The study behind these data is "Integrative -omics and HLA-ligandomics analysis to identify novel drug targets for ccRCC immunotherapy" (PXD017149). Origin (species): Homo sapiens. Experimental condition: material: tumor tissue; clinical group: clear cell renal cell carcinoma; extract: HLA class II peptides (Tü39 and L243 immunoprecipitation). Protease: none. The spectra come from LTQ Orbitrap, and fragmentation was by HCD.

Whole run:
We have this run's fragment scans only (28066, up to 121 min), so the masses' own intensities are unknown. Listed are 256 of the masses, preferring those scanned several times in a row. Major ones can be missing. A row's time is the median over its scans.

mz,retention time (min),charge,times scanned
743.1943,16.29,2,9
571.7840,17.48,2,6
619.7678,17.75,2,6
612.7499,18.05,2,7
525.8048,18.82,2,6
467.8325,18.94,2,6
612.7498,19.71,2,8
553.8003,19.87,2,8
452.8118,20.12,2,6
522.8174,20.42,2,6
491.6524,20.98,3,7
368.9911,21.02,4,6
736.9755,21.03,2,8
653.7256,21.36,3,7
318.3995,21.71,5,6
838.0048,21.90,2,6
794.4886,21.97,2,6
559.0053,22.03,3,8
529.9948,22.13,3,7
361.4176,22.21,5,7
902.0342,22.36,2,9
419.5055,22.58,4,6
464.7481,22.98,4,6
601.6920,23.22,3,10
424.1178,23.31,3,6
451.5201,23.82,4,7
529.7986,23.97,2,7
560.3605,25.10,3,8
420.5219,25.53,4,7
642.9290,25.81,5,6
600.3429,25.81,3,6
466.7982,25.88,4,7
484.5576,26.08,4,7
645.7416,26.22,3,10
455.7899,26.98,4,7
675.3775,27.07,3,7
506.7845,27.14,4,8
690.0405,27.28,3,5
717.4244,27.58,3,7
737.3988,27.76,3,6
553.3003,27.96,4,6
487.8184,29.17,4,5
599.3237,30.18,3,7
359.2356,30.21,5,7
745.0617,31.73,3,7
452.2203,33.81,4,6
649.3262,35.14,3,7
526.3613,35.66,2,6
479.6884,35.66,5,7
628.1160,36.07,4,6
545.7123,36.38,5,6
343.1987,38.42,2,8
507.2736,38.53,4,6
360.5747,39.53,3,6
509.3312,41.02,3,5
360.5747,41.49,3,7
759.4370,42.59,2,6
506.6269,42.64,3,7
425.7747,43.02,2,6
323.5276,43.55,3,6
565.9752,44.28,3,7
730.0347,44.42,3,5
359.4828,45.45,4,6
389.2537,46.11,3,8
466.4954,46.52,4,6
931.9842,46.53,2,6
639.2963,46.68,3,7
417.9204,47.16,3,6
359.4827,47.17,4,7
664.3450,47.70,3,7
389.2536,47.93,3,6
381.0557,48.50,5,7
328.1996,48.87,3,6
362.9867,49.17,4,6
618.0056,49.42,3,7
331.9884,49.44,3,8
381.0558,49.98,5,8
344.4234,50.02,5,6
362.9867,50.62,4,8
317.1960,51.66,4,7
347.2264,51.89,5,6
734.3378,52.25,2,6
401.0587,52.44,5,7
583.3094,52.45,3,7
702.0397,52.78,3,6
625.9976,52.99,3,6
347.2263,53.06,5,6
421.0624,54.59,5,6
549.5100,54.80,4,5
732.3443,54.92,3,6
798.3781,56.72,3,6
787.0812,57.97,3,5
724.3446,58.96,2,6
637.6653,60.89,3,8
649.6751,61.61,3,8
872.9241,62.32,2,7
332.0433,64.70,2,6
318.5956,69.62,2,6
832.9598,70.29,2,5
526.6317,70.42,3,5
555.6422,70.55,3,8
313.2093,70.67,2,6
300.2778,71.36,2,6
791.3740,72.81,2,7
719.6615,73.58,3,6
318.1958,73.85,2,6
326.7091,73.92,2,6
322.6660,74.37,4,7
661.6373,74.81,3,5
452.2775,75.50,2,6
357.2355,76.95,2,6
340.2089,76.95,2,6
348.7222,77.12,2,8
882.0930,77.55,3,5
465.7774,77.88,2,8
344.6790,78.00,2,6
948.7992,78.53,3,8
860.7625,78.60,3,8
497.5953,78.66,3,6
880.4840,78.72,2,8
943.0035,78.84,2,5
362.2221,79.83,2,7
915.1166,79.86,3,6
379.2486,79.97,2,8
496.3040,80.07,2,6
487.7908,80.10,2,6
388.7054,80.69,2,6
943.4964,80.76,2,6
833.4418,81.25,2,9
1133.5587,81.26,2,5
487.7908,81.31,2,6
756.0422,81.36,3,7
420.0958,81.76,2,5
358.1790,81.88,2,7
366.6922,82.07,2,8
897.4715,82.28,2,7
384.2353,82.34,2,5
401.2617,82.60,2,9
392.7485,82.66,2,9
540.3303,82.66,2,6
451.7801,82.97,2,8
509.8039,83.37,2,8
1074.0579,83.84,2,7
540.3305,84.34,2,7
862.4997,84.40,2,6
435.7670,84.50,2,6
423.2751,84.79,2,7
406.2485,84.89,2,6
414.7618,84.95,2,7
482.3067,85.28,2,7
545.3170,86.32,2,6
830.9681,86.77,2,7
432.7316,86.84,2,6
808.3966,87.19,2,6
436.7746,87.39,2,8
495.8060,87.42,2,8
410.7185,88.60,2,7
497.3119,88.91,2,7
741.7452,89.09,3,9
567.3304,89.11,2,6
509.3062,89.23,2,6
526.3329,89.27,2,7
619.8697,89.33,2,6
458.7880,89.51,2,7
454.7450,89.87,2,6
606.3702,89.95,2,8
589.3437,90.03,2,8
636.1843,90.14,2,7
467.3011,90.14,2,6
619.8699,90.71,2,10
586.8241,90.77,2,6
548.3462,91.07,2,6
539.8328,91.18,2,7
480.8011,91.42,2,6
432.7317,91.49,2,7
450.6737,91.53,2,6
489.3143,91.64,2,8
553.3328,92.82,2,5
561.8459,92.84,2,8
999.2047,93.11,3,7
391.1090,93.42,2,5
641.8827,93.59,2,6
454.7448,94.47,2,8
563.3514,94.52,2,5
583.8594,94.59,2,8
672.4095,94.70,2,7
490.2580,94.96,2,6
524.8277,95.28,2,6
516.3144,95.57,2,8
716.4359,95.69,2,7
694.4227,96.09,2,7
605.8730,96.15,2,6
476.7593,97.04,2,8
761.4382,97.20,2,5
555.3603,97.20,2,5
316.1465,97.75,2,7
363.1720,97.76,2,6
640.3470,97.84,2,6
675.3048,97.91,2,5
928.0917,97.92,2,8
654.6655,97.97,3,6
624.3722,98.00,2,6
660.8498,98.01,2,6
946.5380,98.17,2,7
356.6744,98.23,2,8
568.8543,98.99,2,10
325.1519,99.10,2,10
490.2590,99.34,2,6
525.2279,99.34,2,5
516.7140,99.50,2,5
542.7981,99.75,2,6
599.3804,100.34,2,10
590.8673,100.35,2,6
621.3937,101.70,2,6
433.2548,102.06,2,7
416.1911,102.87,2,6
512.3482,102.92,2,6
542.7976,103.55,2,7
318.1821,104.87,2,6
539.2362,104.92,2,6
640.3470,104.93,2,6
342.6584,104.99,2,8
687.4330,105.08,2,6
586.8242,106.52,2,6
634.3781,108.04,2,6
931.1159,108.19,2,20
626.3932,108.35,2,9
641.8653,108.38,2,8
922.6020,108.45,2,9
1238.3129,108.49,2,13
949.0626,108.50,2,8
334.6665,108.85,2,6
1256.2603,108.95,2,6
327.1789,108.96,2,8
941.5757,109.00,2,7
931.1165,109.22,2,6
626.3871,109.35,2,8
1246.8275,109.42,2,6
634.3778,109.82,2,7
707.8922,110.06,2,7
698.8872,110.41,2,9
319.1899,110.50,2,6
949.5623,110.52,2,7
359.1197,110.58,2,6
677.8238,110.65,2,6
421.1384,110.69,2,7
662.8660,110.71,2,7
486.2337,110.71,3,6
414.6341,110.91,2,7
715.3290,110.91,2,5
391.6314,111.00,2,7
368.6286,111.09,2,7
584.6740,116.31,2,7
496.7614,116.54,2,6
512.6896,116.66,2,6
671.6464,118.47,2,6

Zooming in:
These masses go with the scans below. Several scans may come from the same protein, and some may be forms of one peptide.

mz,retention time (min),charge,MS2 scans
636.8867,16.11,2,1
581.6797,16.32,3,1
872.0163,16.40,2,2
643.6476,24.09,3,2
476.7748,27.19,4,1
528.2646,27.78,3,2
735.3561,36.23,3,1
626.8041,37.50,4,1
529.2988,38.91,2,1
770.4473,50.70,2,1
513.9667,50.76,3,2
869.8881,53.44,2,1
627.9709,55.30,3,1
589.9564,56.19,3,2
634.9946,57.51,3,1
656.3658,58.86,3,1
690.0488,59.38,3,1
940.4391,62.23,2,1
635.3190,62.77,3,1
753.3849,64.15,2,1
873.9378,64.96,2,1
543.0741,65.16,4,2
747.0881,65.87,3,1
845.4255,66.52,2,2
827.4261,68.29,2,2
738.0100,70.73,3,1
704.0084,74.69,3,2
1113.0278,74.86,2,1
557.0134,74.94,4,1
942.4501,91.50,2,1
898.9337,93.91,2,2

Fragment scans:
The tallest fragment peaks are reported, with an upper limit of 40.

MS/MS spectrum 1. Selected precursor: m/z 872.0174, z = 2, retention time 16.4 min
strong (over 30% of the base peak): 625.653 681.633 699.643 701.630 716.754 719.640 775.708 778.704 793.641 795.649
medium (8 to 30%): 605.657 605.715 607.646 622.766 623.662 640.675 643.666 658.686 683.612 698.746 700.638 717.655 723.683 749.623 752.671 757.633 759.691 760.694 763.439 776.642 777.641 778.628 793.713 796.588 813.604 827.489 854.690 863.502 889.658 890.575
Annotation:
763.439 b16++
827.489 b17++
863.502 p-NH3++
Best hit: KAAGAGKVTKSAQKAQKA (confidence 45%); or KNNNRRRLRLKSTS (confidence 15%)
From: Elongation factor 1-alpha 1 (EEF1A1, P68104) (or a close relative), if the peptide is right

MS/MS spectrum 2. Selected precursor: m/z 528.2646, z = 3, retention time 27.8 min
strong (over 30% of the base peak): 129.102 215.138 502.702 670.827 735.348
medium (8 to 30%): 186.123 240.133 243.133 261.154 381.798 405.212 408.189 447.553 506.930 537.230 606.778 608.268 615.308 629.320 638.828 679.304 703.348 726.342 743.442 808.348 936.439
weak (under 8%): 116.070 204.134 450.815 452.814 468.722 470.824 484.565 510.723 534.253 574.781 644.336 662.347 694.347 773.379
Annotation:
204.134 y2+
261.154 y3+
408.189 y4+
537.230 y5+
608.268 y6+
679.304 y7+
808.348 y8+
936.439 y9+
468.722 y9++
606.778 y11++
670.827 y12++
447.553 y12+++
735.348 y13++
243.133 b2+
186.123 y2-H2O+
615.308 y7-CH4SO+
574.781 y11-CH4SO++
638.828 y12-CH4SO++
703.348 y13-CH4SO++
726.342 y13-H2O++
629.320 b5-H2O+
215.138 a2+
506.930 p-CH4SO+++
405.212 int(EKF)
534.253 int(EKFE)
Best hit: IEKFEKEAAEM[+15.9949]GKG (confidence 99%)
From: Elongation factor 1-alpha 1 (EEF1A1, P68104) (or a close relative)

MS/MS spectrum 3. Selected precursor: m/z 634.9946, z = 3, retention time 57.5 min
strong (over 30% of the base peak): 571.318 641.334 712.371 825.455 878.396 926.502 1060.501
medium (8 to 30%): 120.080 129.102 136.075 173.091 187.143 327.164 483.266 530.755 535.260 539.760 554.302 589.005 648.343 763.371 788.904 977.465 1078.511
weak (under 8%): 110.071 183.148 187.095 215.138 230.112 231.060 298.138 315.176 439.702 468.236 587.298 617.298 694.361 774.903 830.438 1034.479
Annotation:
173.091 y2+
230.112 y3+
327.164 y4+
483.266 y5+
554.302 y6+
641.334 y7+
712.371 y8+
825.455 y9+
926.502 y10+
315.176 b3+
535.260 b5+
648.343 b6+
763.371 b7+
878.396 b8+
439.702 b8++
977.465 b9+
1078.511 b10+
539.760 b10++
788.904 b15++
694.361 y8-H2O+
1060.501 b10-H2O+
530.755 b10-H2O++
587.298 b11-H2O++
187.143 int(TL-CO)
215.138 int(TL)
231.060 int(DD)
136.075 immonium Y
Best hit: RSAGYLDDVTLASARPGPG (confidence 99%)
From: Laminin subunit gamma-1 (LAMC1, P11047)

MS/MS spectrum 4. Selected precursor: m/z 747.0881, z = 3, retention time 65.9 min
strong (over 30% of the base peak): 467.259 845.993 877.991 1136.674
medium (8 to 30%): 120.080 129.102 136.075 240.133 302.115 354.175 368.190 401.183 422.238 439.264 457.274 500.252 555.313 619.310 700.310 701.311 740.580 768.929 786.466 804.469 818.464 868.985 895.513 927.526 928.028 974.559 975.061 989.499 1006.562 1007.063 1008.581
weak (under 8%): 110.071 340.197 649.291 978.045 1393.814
Annotation:
619.310 y6+
877.991 y17++
927.526 y18++
978.045 y19++
1006.562 y20++
555.313 y6-CH4SO+
422.238 y8-NH3++
845.993 y17-CH4SO++
868.985 y17-H2O++
974.559 y20-CH4SO++
368.190 b5-H2O+
467.259 b6-H2O+
302.115 int(PGM[+15.9949])
401.183 int(PGM[+15.9949]V)
500.252 int(PGM[+15.9949]VV)
928.028 y18++ 13C
975.061 y20-CH4SO++ 13C
1007.063 y20++ 13C
Best hit: GGIGTVPVGRVETGVLKPGM[+15.9949]VVT (confidence 60%)
From: Elongation factor 1-alpha 1 (EEF1A1, P68104) (or a close relative), if the peptide is right

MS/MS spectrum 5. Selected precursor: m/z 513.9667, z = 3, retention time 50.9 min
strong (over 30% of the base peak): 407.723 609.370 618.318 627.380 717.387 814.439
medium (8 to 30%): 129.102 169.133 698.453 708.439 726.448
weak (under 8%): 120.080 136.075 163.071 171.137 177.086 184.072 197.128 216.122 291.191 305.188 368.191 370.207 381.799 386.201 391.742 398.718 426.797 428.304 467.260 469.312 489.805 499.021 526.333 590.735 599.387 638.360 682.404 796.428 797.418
Annotation:
177.086 y2+
618.318 y6+
717.387 y7+
814.439 y8+
407.723 y8++
469.312 b5+
526.333 b6+
627.380 b7+
726.448 b8+
682.404 b14++
796.428 y8-H2O+
797.418 y8-NH3+
398.718 y8-H2O++
609.370 b7-H2O+
305.188 b7-H2O++
708.439 b8-H2O+
599.387 a7+
698.453 a8+
169.133 int(VP-CO)
197.128 int(VP)
638.360 int(PVGRVE)
Best hit: KIGGIGTVPVGRVETG (confidence 90%)
From: Elongation factor 1-alpha 1 (EEF1A1, P68104) (or a close relative)

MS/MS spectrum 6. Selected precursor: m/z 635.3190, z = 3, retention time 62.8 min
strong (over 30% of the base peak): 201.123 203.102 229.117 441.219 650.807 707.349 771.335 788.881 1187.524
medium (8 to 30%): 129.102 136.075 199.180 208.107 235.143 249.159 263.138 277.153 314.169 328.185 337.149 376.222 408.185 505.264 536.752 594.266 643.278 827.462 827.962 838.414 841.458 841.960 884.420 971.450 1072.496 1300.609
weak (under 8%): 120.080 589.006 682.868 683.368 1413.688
Annotation:
441.219 y3+
643.278 y5+
771.335 y6+
884.420 y7+
971.450 y8+
1072.496 y9+
536.752 y9++
1187.524 y10+
594.266 y10++
1300.609 y11+
650.807 y11++
1413.688 y12+
707.349 y12++
788.881 y13++
838.414 y14++
229.117 b2+
328.185 b3+
201.123 a2+
235.143 int(VY-CO)
249.159 int(YL-CO)
263.138 int(VY)
277.153 int(YL)
376.222 int(VYL)
505.264 int(EVYL)
136.075 immonium Y
Best hit: VEVYLLDTSIQSDHRE (confidence 99%)
From: Proprotein convertase subtilisin/kexin type 9 (PCSK9, Q8NBP7)

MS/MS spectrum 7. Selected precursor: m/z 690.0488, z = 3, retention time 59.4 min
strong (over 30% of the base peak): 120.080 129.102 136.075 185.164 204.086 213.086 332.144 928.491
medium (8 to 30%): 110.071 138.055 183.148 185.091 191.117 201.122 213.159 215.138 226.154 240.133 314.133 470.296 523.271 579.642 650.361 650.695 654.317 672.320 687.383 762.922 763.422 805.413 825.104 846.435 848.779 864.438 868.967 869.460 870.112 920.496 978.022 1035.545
Annotation:
332.144 y3+
1035.545 y9+
864.438 y15++
928.491 y16++
978.022 y17++
213.159 b2+
470.296 b4+
920.496 b8+
314.133 y3-H2O+
185.164 a2+
136.075 immonium Y
Best hit: IVKEVSTYIKKIGYNPDT (confidence 90%)
From: Elongation factor 1-alpha 1 (EEF1A1, P68104) (or a close relative)

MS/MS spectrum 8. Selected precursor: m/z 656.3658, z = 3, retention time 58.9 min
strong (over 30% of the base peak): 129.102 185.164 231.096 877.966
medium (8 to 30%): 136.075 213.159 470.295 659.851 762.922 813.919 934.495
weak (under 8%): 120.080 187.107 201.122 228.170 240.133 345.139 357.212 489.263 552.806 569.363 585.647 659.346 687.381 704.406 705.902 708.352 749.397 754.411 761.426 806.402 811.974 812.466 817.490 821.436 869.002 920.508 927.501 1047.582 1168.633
Relative to scan 7, this peptide measures about 101.05 Da lighter. Recurring here: scan 7's b2+, b4+ and b8+. Shifted by that mass, divided by the ion's charge: scan 7's y3+ to 231.096 (y2+ here), y9+ to 934.495 (y8+ here), y15++ to 813.919 (y14++ here), y16++ to 877.966 (y15++ here), y17++ to 927.501 (y16++ here).
Annotation:
231.096 y2+
345.139 y3+
806.402 y7+
934.495 y8+
1047.582 y9+
749.397 y13++
813.919 y14++
877.966 y15++
585.647 y15+++
927.501 y16++
213.159 b2+
470.295 b4+
569.363 b5+
920.508 b8+
811.974 b14++
869.002 b15++
185.164 a2+
187.107 int(VS)
228.170 int(VK)
357.212 int(VKE)
136.075 immonium Y
Best hit: IVKEVSTYIKKIGYNPD (confidence 99%)
From: Elongation factor 1-alpha 1 (EEF1A1, P68104) (or a close relative)

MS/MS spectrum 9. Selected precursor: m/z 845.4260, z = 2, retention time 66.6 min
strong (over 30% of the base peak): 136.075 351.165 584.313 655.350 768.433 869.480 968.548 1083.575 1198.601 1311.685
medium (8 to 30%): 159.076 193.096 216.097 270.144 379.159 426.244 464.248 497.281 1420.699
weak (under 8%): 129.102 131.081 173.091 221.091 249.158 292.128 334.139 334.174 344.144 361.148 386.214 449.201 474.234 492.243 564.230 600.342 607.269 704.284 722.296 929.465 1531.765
Annotation:
173.091 y2+
270.144 y3+
426.244 y4+
497.281 y5+
584.313 y6+
655.350 y7+
768.433 y8+
869.480 y9+
968.548 y10+
1083.575 y11+
1198.601 y12+
1311.685 y13+
1531.765 y15+
159.076 b2+
216.097 b3+
379.159 b4+
492.243 b5+
607.269 b6+
722.296 b7+
1420.699 b14+
361.148 b4-H2O+
474.234 b5-H2O+
704.284 b7-H2O+
131.081 a2+
351.165 a4+
464.248 a5+
193.096 int(GY-CO)
221.091 int(GY)
292.128 int(AGY)
334.174 int(GYL)
344.144 int(LDD)
386.214 int(ASAR)
449.201 int(GYLD)
136.075 immonium Y
Best hit: SAGYLDDVTLASARPGP (confidence 99%)
From: Laminin subunit gamma-1 (LAMC1, P11047)

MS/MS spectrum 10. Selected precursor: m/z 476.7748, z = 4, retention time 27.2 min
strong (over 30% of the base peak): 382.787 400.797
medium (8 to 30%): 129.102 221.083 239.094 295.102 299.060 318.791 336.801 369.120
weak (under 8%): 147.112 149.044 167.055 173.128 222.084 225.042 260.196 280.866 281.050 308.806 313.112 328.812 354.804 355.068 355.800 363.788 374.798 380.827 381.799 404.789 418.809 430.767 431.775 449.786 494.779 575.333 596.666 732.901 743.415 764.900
Annotation: no ion series assigned
Best hit: no peptide assigned

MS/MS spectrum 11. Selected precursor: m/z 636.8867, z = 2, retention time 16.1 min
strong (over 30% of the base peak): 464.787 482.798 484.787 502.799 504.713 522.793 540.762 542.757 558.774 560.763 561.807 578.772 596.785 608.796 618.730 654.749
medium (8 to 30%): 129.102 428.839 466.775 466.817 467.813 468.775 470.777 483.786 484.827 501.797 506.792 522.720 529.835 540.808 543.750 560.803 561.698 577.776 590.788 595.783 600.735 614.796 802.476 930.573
Annotation:
802.476 y9+
930.573 y10+
529.835 y11++
129.102 y1-H2O+
Best hit: VDKKAAGAGKVTK (confidence 90%)
From: Elongation factor 1-alpha 1 (EEF1A1, P68104) (or a close relative)

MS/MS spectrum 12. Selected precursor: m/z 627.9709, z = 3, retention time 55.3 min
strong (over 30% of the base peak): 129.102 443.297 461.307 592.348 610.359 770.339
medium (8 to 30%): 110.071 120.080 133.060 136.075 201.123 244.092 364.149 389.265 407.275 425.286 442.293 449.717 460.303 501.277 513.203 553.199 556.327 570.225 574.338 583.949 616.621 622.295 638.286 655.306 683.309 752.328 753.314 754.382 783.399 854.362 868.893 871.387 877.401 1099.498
Annotation:
133.060 y1+
513.203 y4+
570.225 y5+
683.309 y6+
770.339 y7+
871.387 y8+
1099.498 y10+
877.401 y15++
655.306 b5+
783.399 b6+
449.717 b7++
244.092 y2-H2O+
553.199 y5-NH3+
752.328 y7-H2O+
753.314 y7-NH3+
854.362 y8-NH3+
868.893 y15-NH3++
622.295 p-NH3+++
364.149 int(TDF)
110.071 immonium H
120.080 immonium F
136.075 immonium Y
Best hit: KTDFYKDLTSLGHNEN (confidence 99%)
From: Complement component C6 (C6, P13671)

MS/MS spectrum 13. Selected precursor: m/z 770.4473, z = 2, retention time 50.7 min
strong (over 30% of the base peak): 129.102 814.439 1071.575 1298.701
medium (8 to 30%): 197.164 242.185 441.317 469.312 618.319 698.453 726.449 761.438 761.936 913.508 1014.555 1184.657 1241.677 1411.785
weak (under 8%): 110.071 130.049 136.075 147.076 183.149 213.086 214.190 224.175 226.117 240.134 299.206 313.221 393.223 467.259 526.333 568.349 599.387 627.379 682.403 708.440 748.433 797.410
Same neutral mass as scan 5, at another charge and at about the same time. Shared peaks include scan 5's b5+, b6+, b7+, b8+, b14++, y6+ and y8+.
Annotation:
618.319 y6+
814.439 y8+
913.508 y9+
1014.555 y10+
1071.575 y11+
1184.657 y12+
1241.677 y13+
1298.701 y14+
1411.785 y15+
242.185 b2+
299.206 b3+
469.312 b5+
526.333 b6+
627.379 b7+
726.449 b8+
568.349 b12++
682.403 b14++
797.410 y8-NH3+
224.175 b2-H2O+
708.440 b8-H2O+
214.190 a2+
441.317 a5+
599.387 a7+
698.453 a8+
761.438 p-H2O++
761.936 p-NH3++
Best hit: KIGGIGTVPVGRVETG (confidence 99%)
From: Elongation factor 1-alpha 1 (EEF1A1, P68104) (or a close relative)

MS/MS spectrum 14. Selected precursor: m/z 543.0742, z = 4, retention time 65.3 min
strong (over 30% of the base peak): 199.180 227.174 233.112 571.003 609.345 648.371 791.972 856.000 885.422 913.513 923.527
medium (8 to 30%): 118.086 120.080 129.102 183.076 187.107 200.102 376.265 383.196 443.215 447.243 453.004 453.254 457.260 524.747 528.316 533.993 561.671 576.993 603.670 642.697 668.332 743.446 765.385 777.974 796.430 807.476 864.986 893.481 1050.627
Annotation:
118.086 y1+
233.112 y2+
1050.627 y9+
923.527 y16++
648.371 y17+++
227.174 b2+
743.446 b13++
199.180 a2+
668.332 int(PTRPTD)
Best hit: ILPPTRPTDKPLRLPLQDV (confidence 90%)
From: Elongation factor 1-alpha 1 (EEF1A1, P68104) (or a close relative)

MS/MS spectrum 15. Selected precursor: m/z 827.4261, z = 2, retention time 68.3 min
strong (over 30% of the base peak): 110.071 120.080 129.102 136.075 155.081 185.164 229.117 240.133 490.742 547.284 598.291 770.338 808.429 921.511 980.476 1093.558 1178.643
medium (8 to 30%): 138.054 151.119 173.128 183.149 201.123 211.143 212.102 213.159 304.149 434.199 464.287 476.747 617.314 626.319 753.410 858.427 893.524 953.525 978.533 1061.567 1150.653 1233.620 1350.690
Annotation:
304.149 y3+
770.338 b7+
434.199 b8++
980.476 b9+
490.742 b9++
1093.558 b10+
547.284 b10++
626.319 b12++
1350.690 b13+
1233.620 b12-H2O+
617.314 b12-H2O++
598.291 int(PRESQ)
Best hit: GDPRESQPLLGTVIDG (confidence 90%)
From: Liver carboxylesterase 1 (CES1, P23141)

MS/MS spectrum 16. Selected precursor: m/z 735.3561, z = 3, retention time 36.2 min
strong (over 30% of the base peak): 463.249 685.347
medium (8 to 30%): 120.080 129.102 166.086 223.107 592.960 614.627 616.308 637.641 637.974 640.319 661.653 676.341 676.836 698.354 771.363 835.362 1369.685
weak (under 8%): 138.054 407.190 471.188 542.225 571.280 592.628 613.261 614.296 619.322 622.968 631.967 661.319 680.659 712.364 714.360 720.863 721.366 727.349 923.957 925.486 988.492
Annotation:
166.086 y1+
223.107 y2+
835.362 y8+
925.486 b9+
463.249 b9++
1369.685 b13+
685.347 b13++
771.363 y8-CH4SO+
120.080 b2-NH3++
619.322 b12-NH3++
676.341 b13-H2O++
676.836 b13-NH3++
471.188 int(PPM[+15.9949]E)
542.225 int(PPM[+15.9949]EA)
613.261 int(PPM[+15.9949]EAA)
Best hit: VRRGNVAGDSKNDPPM[+15.9949]EAAGF (confidence 60%)
From: Elongation factor 1-alpha 1 (EEF1A1, P68104) (or a close relative), if the peptide is right

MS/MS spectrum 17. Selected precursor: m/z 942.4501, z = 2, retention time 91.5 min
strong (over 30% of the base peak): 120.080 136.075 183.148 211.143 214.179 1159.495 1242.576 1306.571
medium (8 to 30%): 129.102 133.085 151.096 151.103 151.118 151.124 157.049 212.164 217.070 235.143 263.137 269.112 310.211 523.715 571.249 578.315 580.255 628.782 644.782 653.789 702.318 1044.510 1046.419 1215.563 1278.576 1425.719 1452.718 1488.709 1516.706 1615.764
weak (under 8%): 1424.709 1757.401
Annotation:
269.112 y2+
578.315 y5+
1046.419 b8+
523.715 b8++
1159.495 b9+
580.255 b9++
1306.571 b10+
653.789 b10++
702.318 b11++
1516.706 b12+
1615.764 b13+
571.249 b9-H2O++
1242.576 b10-CH4SO+
644.782 b10-H2O++
1278.576 a10+
1488.709 a12+
183.148 int(PI-CO)
211.143 int(PI)
235.143 int(VY-CO)
263.137 int(VY)
310.211 int(PIV)
120.080 immonium F
136.075 immonium Y
Best hit: M[+15.9949]DSEFRYTLFPIVYS (confidence 90%)
From: Platelet-activating factor receptor (PTAFR, P25105)

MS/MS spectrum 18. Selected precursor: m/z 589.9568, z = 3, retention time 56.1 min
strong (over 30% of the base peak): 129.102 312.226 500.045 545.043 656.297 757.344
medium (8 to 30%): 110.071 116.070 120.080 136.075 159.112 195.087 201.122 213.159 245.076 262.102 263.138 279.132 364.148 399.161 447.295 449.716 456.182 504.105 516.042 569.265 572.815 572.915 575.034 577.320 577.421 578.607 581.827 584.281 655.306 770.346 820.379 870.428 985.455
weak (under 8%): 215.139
Compared with scan 12, this peptide measures about 114.04 Da lighter. Recurring here: scan 12's b5+ and b7++. Moved by the same mass: scan 12's y4+ to 399.161 (y3+ here), y5+ to 456.182 (y4+ here), y6+ to 569.265 (y5+ here), y7+ to 656.297 (y6+ here), y8+ to 757.344 (y7+ here).
Annotation:
262.102 y2+
399.161 y3+
456.182 y4+
569.265 y5+
656.297 y6+
757.344 y7+
870.428 y8+
985.455 y9+
820.379 y14++
655.306 b5+
449.716 b7++
245.076 y2-NH3+
584.281 p-NH3+++
364.148 int(TDF)
110.071 immonium H
120.080 immonium F
136.075 immonium Y
Best hit: KTDFYKDLTSLGHNE (confidence 99%)
From: Complement component C6 (C6, P13671)

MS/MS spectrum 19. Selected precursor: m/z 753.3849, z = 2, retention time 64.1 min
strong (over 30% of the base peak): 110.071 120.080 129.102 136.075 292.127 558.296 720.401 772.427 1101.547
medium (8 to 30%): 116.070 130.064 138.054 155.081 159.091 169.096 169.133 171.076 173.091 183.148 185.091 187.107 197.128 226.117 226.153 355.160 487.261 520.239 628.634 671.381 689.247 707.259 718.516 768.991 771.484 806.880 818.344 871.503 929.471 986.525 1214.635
Annotation:
173.091 y2+
487.261 y5+
558.296 y6+
671.381 y7+
772.427 y8+
871.503 y9+
986.525 y10+
1101.547 y11+
1214.635 y12+
292.127 b3+
520.239 b5+
155.081 y2-H2O+
136.075 immonium Y
Best hit: AGYLDDVTLASARPG (confidence 99%)
From: Laminin subunit gamma-1 (LAMC1, P11047)

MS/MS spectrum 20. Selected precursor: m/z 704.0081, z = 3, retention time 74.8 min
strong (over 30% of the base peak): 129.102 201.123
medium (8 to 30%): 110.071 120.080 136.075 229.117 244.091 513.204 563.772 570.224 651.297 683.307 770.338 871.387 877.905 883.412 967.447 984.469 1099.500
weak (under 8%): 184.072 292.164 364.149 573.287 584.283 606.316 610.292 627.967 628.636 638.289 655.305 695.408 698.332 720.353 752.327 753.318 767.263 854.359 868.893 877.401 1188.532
Compared with scan 12, the neutral mass is about 228.11 Da heavier. Shared peaks include that scan's y4+, y5+, y6+, y7+, y8+, y10+ and y15++. Shifted by that mass, divided by the ion's charge: scan 12's b5+ to 883.412 (b7+ here), b7++ to 563.772 (b9++ here).
Annotation:
513.204 y4+
570.224 y5+
683.307 y6+
770.338 y7+
871.387 y8+
984.469 y9+
1099.500 y10+
877.401 y15++
627.967 y16+++
229.117 b2+
573.287 b5+
720.353 b6+
883.412 b7+
563.772 b9++
244.091 y2-H2O+
752.327 y7-H2O+
753.318 y7-NH3+
854.359 y8-NH3+
967.447 y9-NH3+
868.893 y15-NH3++
201.123 a2+
698.332 p-NH3+++
292.164 int(YK)
364.149 int(TDF)
110.071 immonium H
120.080 immonium F
136.075 immonium Y
877.905 y15++ 13C
Best hit: DLKTDFYKDLTSLGHNEN (confidence 99%)
From: Complement component C6 (C6, P13671)

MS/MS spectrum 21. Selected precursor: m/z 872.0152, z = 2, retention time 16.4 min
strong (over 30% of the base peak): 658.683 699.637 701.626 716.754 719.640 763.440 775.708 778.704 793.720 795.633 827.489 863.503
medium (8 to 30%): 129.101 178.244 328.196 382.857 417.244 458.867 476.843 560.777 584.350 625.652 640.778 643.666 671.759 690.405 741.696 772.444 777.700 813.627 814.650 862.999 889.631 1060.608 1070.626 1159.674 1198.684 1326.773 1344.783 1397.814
Annotation:
417.244 y4+
1060.608 y10+
1159.674 y11+
1344.783 y13+
772.444 y16++
328.196 b4+
584.350 b7+
1070.626 b12+
1198.684 b13+
1326.773 b14+
1397.814 b15+
763.440 b16++
827.489 b17++
690.405 b15-H2O++
862.999 p-H2O++
863.503 p-NH3++
Best hit: KAAGAGKVTKSAQKAQKA (confidence 99%)
From: Elongation factor 1-alpha 1 (EEF1A1, P68104) (or a close relative)

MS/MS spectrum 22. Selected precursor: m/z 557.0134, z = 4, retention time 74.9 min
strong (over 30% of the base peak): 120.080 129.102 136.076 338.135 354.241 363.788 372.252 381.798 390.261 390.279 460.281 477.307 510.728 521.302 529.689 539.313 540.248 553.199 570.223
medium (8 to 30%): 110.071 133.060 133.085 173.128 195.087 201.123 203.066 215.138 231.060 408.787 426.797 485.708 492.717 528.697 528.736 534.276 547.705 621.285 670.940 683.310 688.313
Against scan 20, the neutral mass is about 115.02 Da heavier. Recurring here: scan 20's y5+ and y6+. Moved by the same mass, divided by the ion's charge: scan 20's b5+ to 688.313 (b6+ here), b9++ to 621.285 (b10++ here).
Annotation:
133.060 y1+
570.223 y5+
683.310 y6+
231.060 b2+
688.313 b6+
621.285 b10++
553.199 y5-NH3+
203.066 a2+
110.071 immonium H
120.080 immonium F
136.076 immonium Y
Best hit: DDLKTDFYKDLTSLGHNEN (confidence 90%)
From: Complement component C6 (C6, P13671)

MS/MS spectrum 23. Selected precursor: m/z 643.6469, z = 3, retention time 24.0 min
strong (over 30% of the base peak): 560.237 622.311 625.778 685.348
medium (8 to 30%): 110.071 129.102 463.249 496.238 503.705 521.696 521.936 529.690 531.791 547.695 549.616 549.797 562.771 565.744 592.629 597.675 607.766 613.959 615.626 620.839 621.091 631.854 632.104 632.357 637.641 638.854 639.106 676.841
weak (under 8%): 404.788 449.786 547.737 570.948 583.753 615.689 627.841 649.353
Annotation:
560.237 y5+
463.249 b9++
627.841 b12++
685.348 b13++
496.238 y5-CH4SO+
676.841 b13-NH3++
622.311 p-CH4SO+++
637.641 p-H2O+++
Best hit: VRRGNVAGDSKNDPPM[+15.9949]EA (confidence 60%)
From: Elongation factor 1-alpha 1 (EEF1A1, P68104) (or a close relative), if the peptide is right

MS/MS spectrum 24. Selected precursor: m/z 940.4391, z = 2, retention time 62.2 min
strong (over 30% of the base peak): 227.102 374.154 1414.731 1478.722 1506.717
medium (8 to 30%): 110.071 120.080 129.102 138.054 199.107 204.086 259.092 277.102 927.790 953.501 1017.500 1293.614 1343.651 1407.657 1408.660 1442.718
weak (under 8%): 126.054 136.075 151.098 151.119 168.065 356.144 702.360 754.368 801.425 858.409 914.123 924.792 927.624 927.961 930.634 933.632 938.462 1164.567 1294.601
Annotation:
277.102 y2+
374.154 y3+
702.360 b6+
801.425 b7+
1017.500 b9+
1164.567 b10+
1293.614 b11+
1407.657 b12+
1506.717 b13+
259.092 y2-H2O+
356.144 y3-H2O+
953.501 b9-CH4SO+
1343.651 b12-CH4SO+
1442.718 b13-CH4SO+
858.409 b15-NH3++
1478.722 a13+
199.107 int(PE-CO)
227.102 int(PE)
120.080 immonium F
1408.660 b12+ 13C
Best hit: IEGRVM[+15.9949]VTDFENVPEE (confidence 99%)
From: Proprotein convertase subtilisin/kexin type 9 (PCSK9, Q8NBP7)

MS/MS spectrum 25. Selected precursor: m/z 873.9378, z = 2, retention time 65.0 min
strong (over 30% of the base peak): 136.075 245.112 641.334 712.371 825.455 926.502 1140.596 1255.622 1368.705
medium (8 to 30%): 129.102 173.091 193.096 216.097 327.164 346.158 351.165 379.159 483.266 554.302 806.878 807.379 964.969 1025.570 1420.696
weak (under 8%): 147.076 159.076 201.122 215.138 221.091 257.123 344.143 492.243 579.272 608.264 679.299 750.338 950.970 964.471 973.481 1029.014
Relative to scan 9, this peptide measures about 57.02 Da heavier. Shared peaks include that scan's b2+, b3+, b4+, b5+ and b14+. Moved by the same mass: that scan's y3+ to 327.164 (y4+ here), y4+ to 483.266 (y5+ here), y5+ to 554.302 (y6+ here), y6+ to 641.334 (y7+ here), y7+ to 712.371 (y8+ here).
Annotation:
173.091 y2+
327.164 y4+
483.266 y5+
554.302 y6+
641.334 y7+
712.371 y8+
825.455 y9+
926.502 y10+
1025.570 y11+
1140.596 y12+
1255.622 y13+
1368.705 y14+
159.076 b2+
216.097 b3+
379.159 b4+
492.243 b5+
1420.696 b14+
351.165 a4+
193.096 int(GY-CO)
201.122 int(VT)
215.138 int(TL)
221.091 int(GY)
344.143 int(LDD)
136.075 immonium Y
Best hit: SAGYLDDVTLASARPGPG (confidence 99%)
From: Laminin subunit gamma-1 (LAMC1, P11047)

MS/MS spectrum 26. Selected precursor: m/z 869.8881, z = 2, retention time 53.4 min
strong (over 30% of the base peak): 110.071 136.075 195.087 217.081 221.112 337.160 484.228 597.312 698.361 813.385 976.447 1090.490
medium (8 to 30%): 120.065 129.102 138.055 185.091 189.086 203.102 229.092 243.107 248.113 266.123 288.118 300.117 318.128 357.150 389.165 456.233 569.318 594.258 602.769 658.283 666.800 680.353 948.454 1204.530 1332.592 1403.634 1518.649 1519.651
Annotation:
120.065 y1+
221.112 y2+
195.087 b2+
266.123 b3+
337.160 b4+
484.228 b5+
597.312 b6+
698.361 b7+
813.385 b8+
976.447 b9+
1090.490 b10+
1204.530 b11+
602.769 b11++
1332.592 b12+
666.800 b12++
1403.634 b13+
1518.649 b14+
203.102 y2-H2O+
318.128 y3-H2O+
389.165 y4-H2O+
248.113 b3-H2O+
680.353 b7-H2O+
594.258 b11-NH3++
658.283 b12-NH3++
456.233 a5+
569.318 a6+
948.454 a9+
189.086 int(TD-CO)
217.081 int(TD)
229.092 int(NN)
243.107 int(NQ)
288.118 int(ADT)
357.150 int(NNQ)
110.071 immonium H
136.075 immonium Y
1519.651 b14+ 13C
Best hit: HGAAFLTDYNNQADTT (confidence 99%)
From: Laminin subunit gamma-1 (LAMC1, P11047)

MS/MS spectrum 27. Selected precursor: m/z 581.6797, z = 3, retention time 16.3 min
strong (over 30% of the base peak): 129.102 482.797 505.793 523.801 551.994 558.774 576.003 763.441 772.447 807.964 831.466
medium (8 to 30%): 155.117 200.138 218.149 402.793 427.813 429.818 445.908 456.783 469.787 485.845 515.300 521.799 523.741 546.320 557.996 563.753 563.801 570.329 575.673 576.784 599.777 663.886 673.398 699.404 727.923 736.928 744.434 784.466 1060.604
Same neutral mass as scan 21, at another charge and at about the same time. Shared peaks include that scan's b16++, y10+ and y16++.
Annotation:
218.149 y2+
673.398 y6+
744.434 y7+
831.466 y8+
1060.604 y10+
736.928 y15++
772.447 y16++
515.300 y16+++
807.964 y17++
200.138 b2+
784.466 b9+
456.783 b10++
763.441 b16++
521.799 y10-H2O++
727.923 y15-H2O++
575.673 p-H2O+++
576.003 p-NH3+++
Best hit: KAAGAGKVTKSAQKAQKA (confidence 99%)
From: Elongation factor 1-alpha 1 (EEF1A1, P68104) (or a close relative)

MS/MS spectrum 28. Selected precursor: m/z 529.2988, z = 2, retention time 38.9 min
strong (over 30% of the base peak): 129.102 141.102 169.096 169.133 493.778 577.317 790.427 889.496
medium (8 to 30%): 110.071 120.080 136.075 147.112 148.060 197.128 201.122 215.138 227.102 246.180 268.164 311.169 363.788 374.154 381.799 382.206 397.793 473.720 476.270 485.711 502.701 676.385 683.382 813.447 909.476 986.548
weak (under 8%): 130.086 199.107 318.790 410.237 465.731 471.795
Annotation:
147.112 y1+
246.180 y2+
476.270 y4+
577.317 y5+
676.385 y6+
790.427 y7+
889.496 y8+
986.548 y9+
493.778 y9++
169.096 b2+
268.164 b3+
382.206 b4+
129.102 y1-H2O+
130.086 y1-NH3+
141.102 a2+
169.133 int(PV-CO)
197.128 int(PV)
201.122 int(VT)
311.169 int(PVN)
410.237 int(PVNV)
Best hit: APVNVTTEVK (confidence 99%)
From: Elongation factor 1-alpha 1 (EEF1A1, P68104) (or a close relative)

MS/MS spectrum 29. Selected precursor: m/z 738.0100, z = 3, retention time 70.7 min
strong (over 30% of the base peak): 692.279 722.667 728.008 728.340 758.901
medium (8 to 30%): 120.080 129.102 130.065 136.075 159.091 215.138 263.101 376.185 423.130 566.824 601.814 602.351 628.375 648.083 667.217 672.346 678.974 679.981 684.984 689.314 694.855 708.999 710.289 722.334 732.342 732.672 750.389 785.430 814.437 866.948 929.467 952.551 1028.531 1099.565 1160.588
Annotation: no ion series assigned
Best hit: unassigned

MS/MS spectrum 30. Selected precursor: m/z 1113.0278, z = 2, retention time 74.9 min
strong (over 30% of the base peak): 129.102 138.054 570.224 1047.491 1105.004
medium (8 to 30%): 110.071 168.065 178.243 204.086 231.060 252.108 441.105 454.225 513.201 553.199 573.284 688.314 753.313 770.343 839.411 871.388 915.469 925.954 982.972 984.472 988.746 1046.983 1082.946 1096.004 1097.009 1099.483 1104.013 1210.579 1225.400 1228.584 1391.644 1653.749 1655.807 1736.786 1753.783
Same neutral mass as scan 22, at another charge and at about the same time. The peaks in common include scan 22's b2+, b6+ and y5+.
Annotation:
513.201 y4+
570.224 y5+
770.343 y7+
871.388 y8+
984.472 y9+
1099.483 y10+
1753.783 y15+
231.060 b2+
573.284 b5+
688.314 b6+
1655.807 b14+
1046.983 b18++
553.199 y5-NH3+
753.313 y7-NH3+
1210.579 y11-NH3+
1736.786 y15-NH3+
454.225 b4-H2O+
1104.013 p-H2O++
252.108 int(HN)
110.071 immonium H
1047.491 b18++ 13C
Best hit: DDLKTDFYKDLTSLGHNEN (confidence 90%)
From: Complement component C6 (C6, P13671)

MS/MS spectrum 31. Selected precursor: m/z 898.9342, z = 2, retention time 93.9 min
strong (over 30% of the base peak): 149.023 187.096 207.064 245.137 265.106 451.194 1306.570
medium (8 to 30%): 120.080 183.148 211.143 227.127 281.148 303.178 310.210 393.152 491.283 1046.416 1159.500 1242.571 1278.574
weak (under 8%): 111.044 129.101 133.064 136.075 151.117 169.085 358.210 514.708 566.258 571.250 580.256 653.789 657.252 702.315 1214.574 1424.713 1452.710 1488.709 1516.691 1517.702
Relative to scan 17, the neutral mass is about 87.03 Da lighter. Shared peaks include that scan's b8+, b9+, b9++, b10+, b10++, b11++ and b12+. Shifted by that mass: that scan's y5+ to 491.283 (y4+ here).
Annotation:
281.148 y2+
491.283 y4+
1046.416 b8+
1159.500 b9+
580.256 b9++
1306.570 b10+
653.789 b10++
702.315 b11++
1516.691 b12+
514.708 b8-H2O++
571.250 b9-H2O++
1242.571 b10-CH4SO+
1452.710 b12-CH4SO+
1278.574 a10+
1488.709 a12+
310.210 int(PIV)
358.210 int(LFP)
120.080 immonium F
136.075 immonium Y
1517.702 b12+ 13C
Best hit: M[+15.9949]DSEFRYTLFPIVY (confidence 90%)
From: Platelet-activating factor receptor (PTAFR, P25105)

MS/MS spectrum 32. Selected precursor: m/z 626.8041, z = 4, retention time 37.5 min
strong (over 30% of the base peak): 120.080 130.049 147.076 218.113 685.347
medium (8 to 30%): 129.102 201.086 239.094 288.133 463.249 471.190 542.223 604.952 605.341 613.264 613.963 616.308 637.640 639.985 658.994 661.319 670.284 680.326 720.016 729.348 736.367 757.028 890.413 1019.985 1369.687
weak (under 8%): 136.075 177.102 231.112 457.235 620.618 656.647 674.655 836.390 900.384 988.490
Annotation:
147.076 y1+
218.113 y2+
463.249 b9++
1369.687 b13+
685.347 b13++
457.235 b13+++
613.963 b17+++
637.640 b18+++
661.319 b19+++
1019.985 b20++
680.326 b20+++
729.348 b21+++
130.049 y1-NH3+
201.086 y2-NH3+
120.080 b2-NH3++
471.190 int(PPM[+15.9949]E)
542.223 int(PPM[+15.9949]EA)
613.264 int(PPM[+15.9949]EAA)
Best hit: VRRGNVAGDSKNDPPM[+15.9949]EAAGFTAQ (confidence 90%)
From: Elongation factor 1-alpha 1 (EEF1A1, P68104) (or a close relative)

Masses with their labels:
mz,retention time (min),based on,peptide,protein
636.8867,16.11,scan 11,VDKKAAGAGKVTK,EEF1A1 (or a close relative)
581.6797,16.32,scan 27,KAAGAGKVTKSAQKAQKA,EEF1A1 (or a close relative)
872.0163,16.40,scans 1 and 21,KAAGAGKVTKSAQKAQKA,EEF1A1 (or a close relative)
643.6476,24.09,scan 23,VRRGNVAGDSKNDPPM[+15.9949]EA (uncertain),"EEF1A1 (or a close relative), if the peptide is right"
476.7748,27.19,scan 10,not assigned,-
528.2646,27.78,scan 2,IEKFEKEAAEM[+15.9949]GKG,EEF1A1 (or a close relative)
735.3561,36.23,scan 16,VRRGNVAGDSKNDPPM[+15.9949]EAAGF (uncertain),"EEF1A1 (or a close relative), if the peptide is right"
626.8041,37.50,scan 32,VRRGNVAGDSKNDPPM[+15.9949]EAAGFTAQ,EEF1A1 (or a close relative)
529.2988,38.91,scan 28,APVNVTTEVK,EEF1A1 (or a close relative)
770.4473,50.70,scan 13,KIGGIGTVPVGRVETG,EEF1A1 (or a close relative)
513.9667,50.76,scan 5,KIGGIGTVPVGRVETG,EEF1A1 (or a close relative)
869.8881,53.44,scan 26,HGAAFLTDYNNQADTT,LAMC1
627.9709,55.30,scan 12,KTDFYKDLTSLGHNEN,C6
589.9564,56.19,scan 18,KTDFYKDLTSLGHNE,C6
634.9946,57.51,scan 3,RSAGYLDDVTLASARPGPG,LAMC1
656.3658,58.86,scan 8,IVKEVSTYIKKIGYNPD,EEF1A1 (or a close relative)
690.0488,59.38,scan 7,IVKEVSTYIKKIGYNPDT,EEF1A1 (or a close relative)
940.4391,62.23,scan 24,IEGRVM[+15.9949]VTDFENVPEE,PCSK9
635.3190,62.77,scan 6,VEVYLLDTSIQSDHRE,PCSK9
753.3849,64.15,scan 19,AGYLDDVTLASARPG,LAMC1
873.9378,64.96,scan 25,SAGYLDDVTLASARPGPG,LAMC1
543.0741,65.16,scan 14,ILPPTRPTDKPLRLPLQDV,EEF1A1 (or a close relative)
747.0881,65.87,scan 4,GGIGTVPVGRVETGVLKPGM[+15.9949]VVT (uncertain),"EEF1A1 (or a close relative), if the peptide is right"
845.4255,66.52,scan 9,SAGYLDDVTLASARPGP,LAMC1
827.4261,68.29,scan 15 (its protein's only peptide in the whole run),GDPRESQPLLGTVIDG,CES1 (rests on one peptide)
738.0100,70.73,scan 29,not assigned,-
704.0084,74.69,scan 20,DLKTDFYKDLTSLGHNEN,C6
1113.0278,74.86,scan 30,DDLKTDFYKDLTSLGHNEN,C6
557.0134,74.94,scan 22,DDLKTDFYKDLTSLGHNEN,C6
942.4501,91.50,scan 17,M[+15.9949]DSEFRYTLFPIVYS,PTAFR
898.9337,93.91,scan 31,M[+15.9949]DSEFRYTLFPIVY,PTAFR

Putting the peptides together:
- Scans 2, 5, 7, 8, 11, 13, 14, 21, 27, 28 and 32: 9 peptides of Elongation factor 1-alpha 1 (EEF1A1, P68104). These scans cover residues 39-52, 170-187, 235-253, 255-270, 281-290, 320-343 and 441-461 of its 462 residues. Each could also come from a close relative. Scans 1, 4, 16 and 23 may belong here too.
- Scans 3, 9, 19, 25 and 26: 5 peptides of Laminin subunit gamma-1 (LAMC1, P11047). These scans cover residues 101-116 and 663-681 of its 1609 residues.
- Scans 6 and 24: 2 peptides of Proprotein convertase subtilisin/kexin type 9 (PCSK9, Q8NBP7). These scans cover residues 180-211 of its 692 residues.
- Scans 12, 18, 20, 22 and 30: 4 peptides of Complement component C6 (C6, P13671). These scans cover residues 248-266 of its 934 residues.
- Scans 17 and 31: 2 peptides of Platelet-activating factor receptor (PTAFR, P25105). These scans cover residues 9-23 of its 342 residues.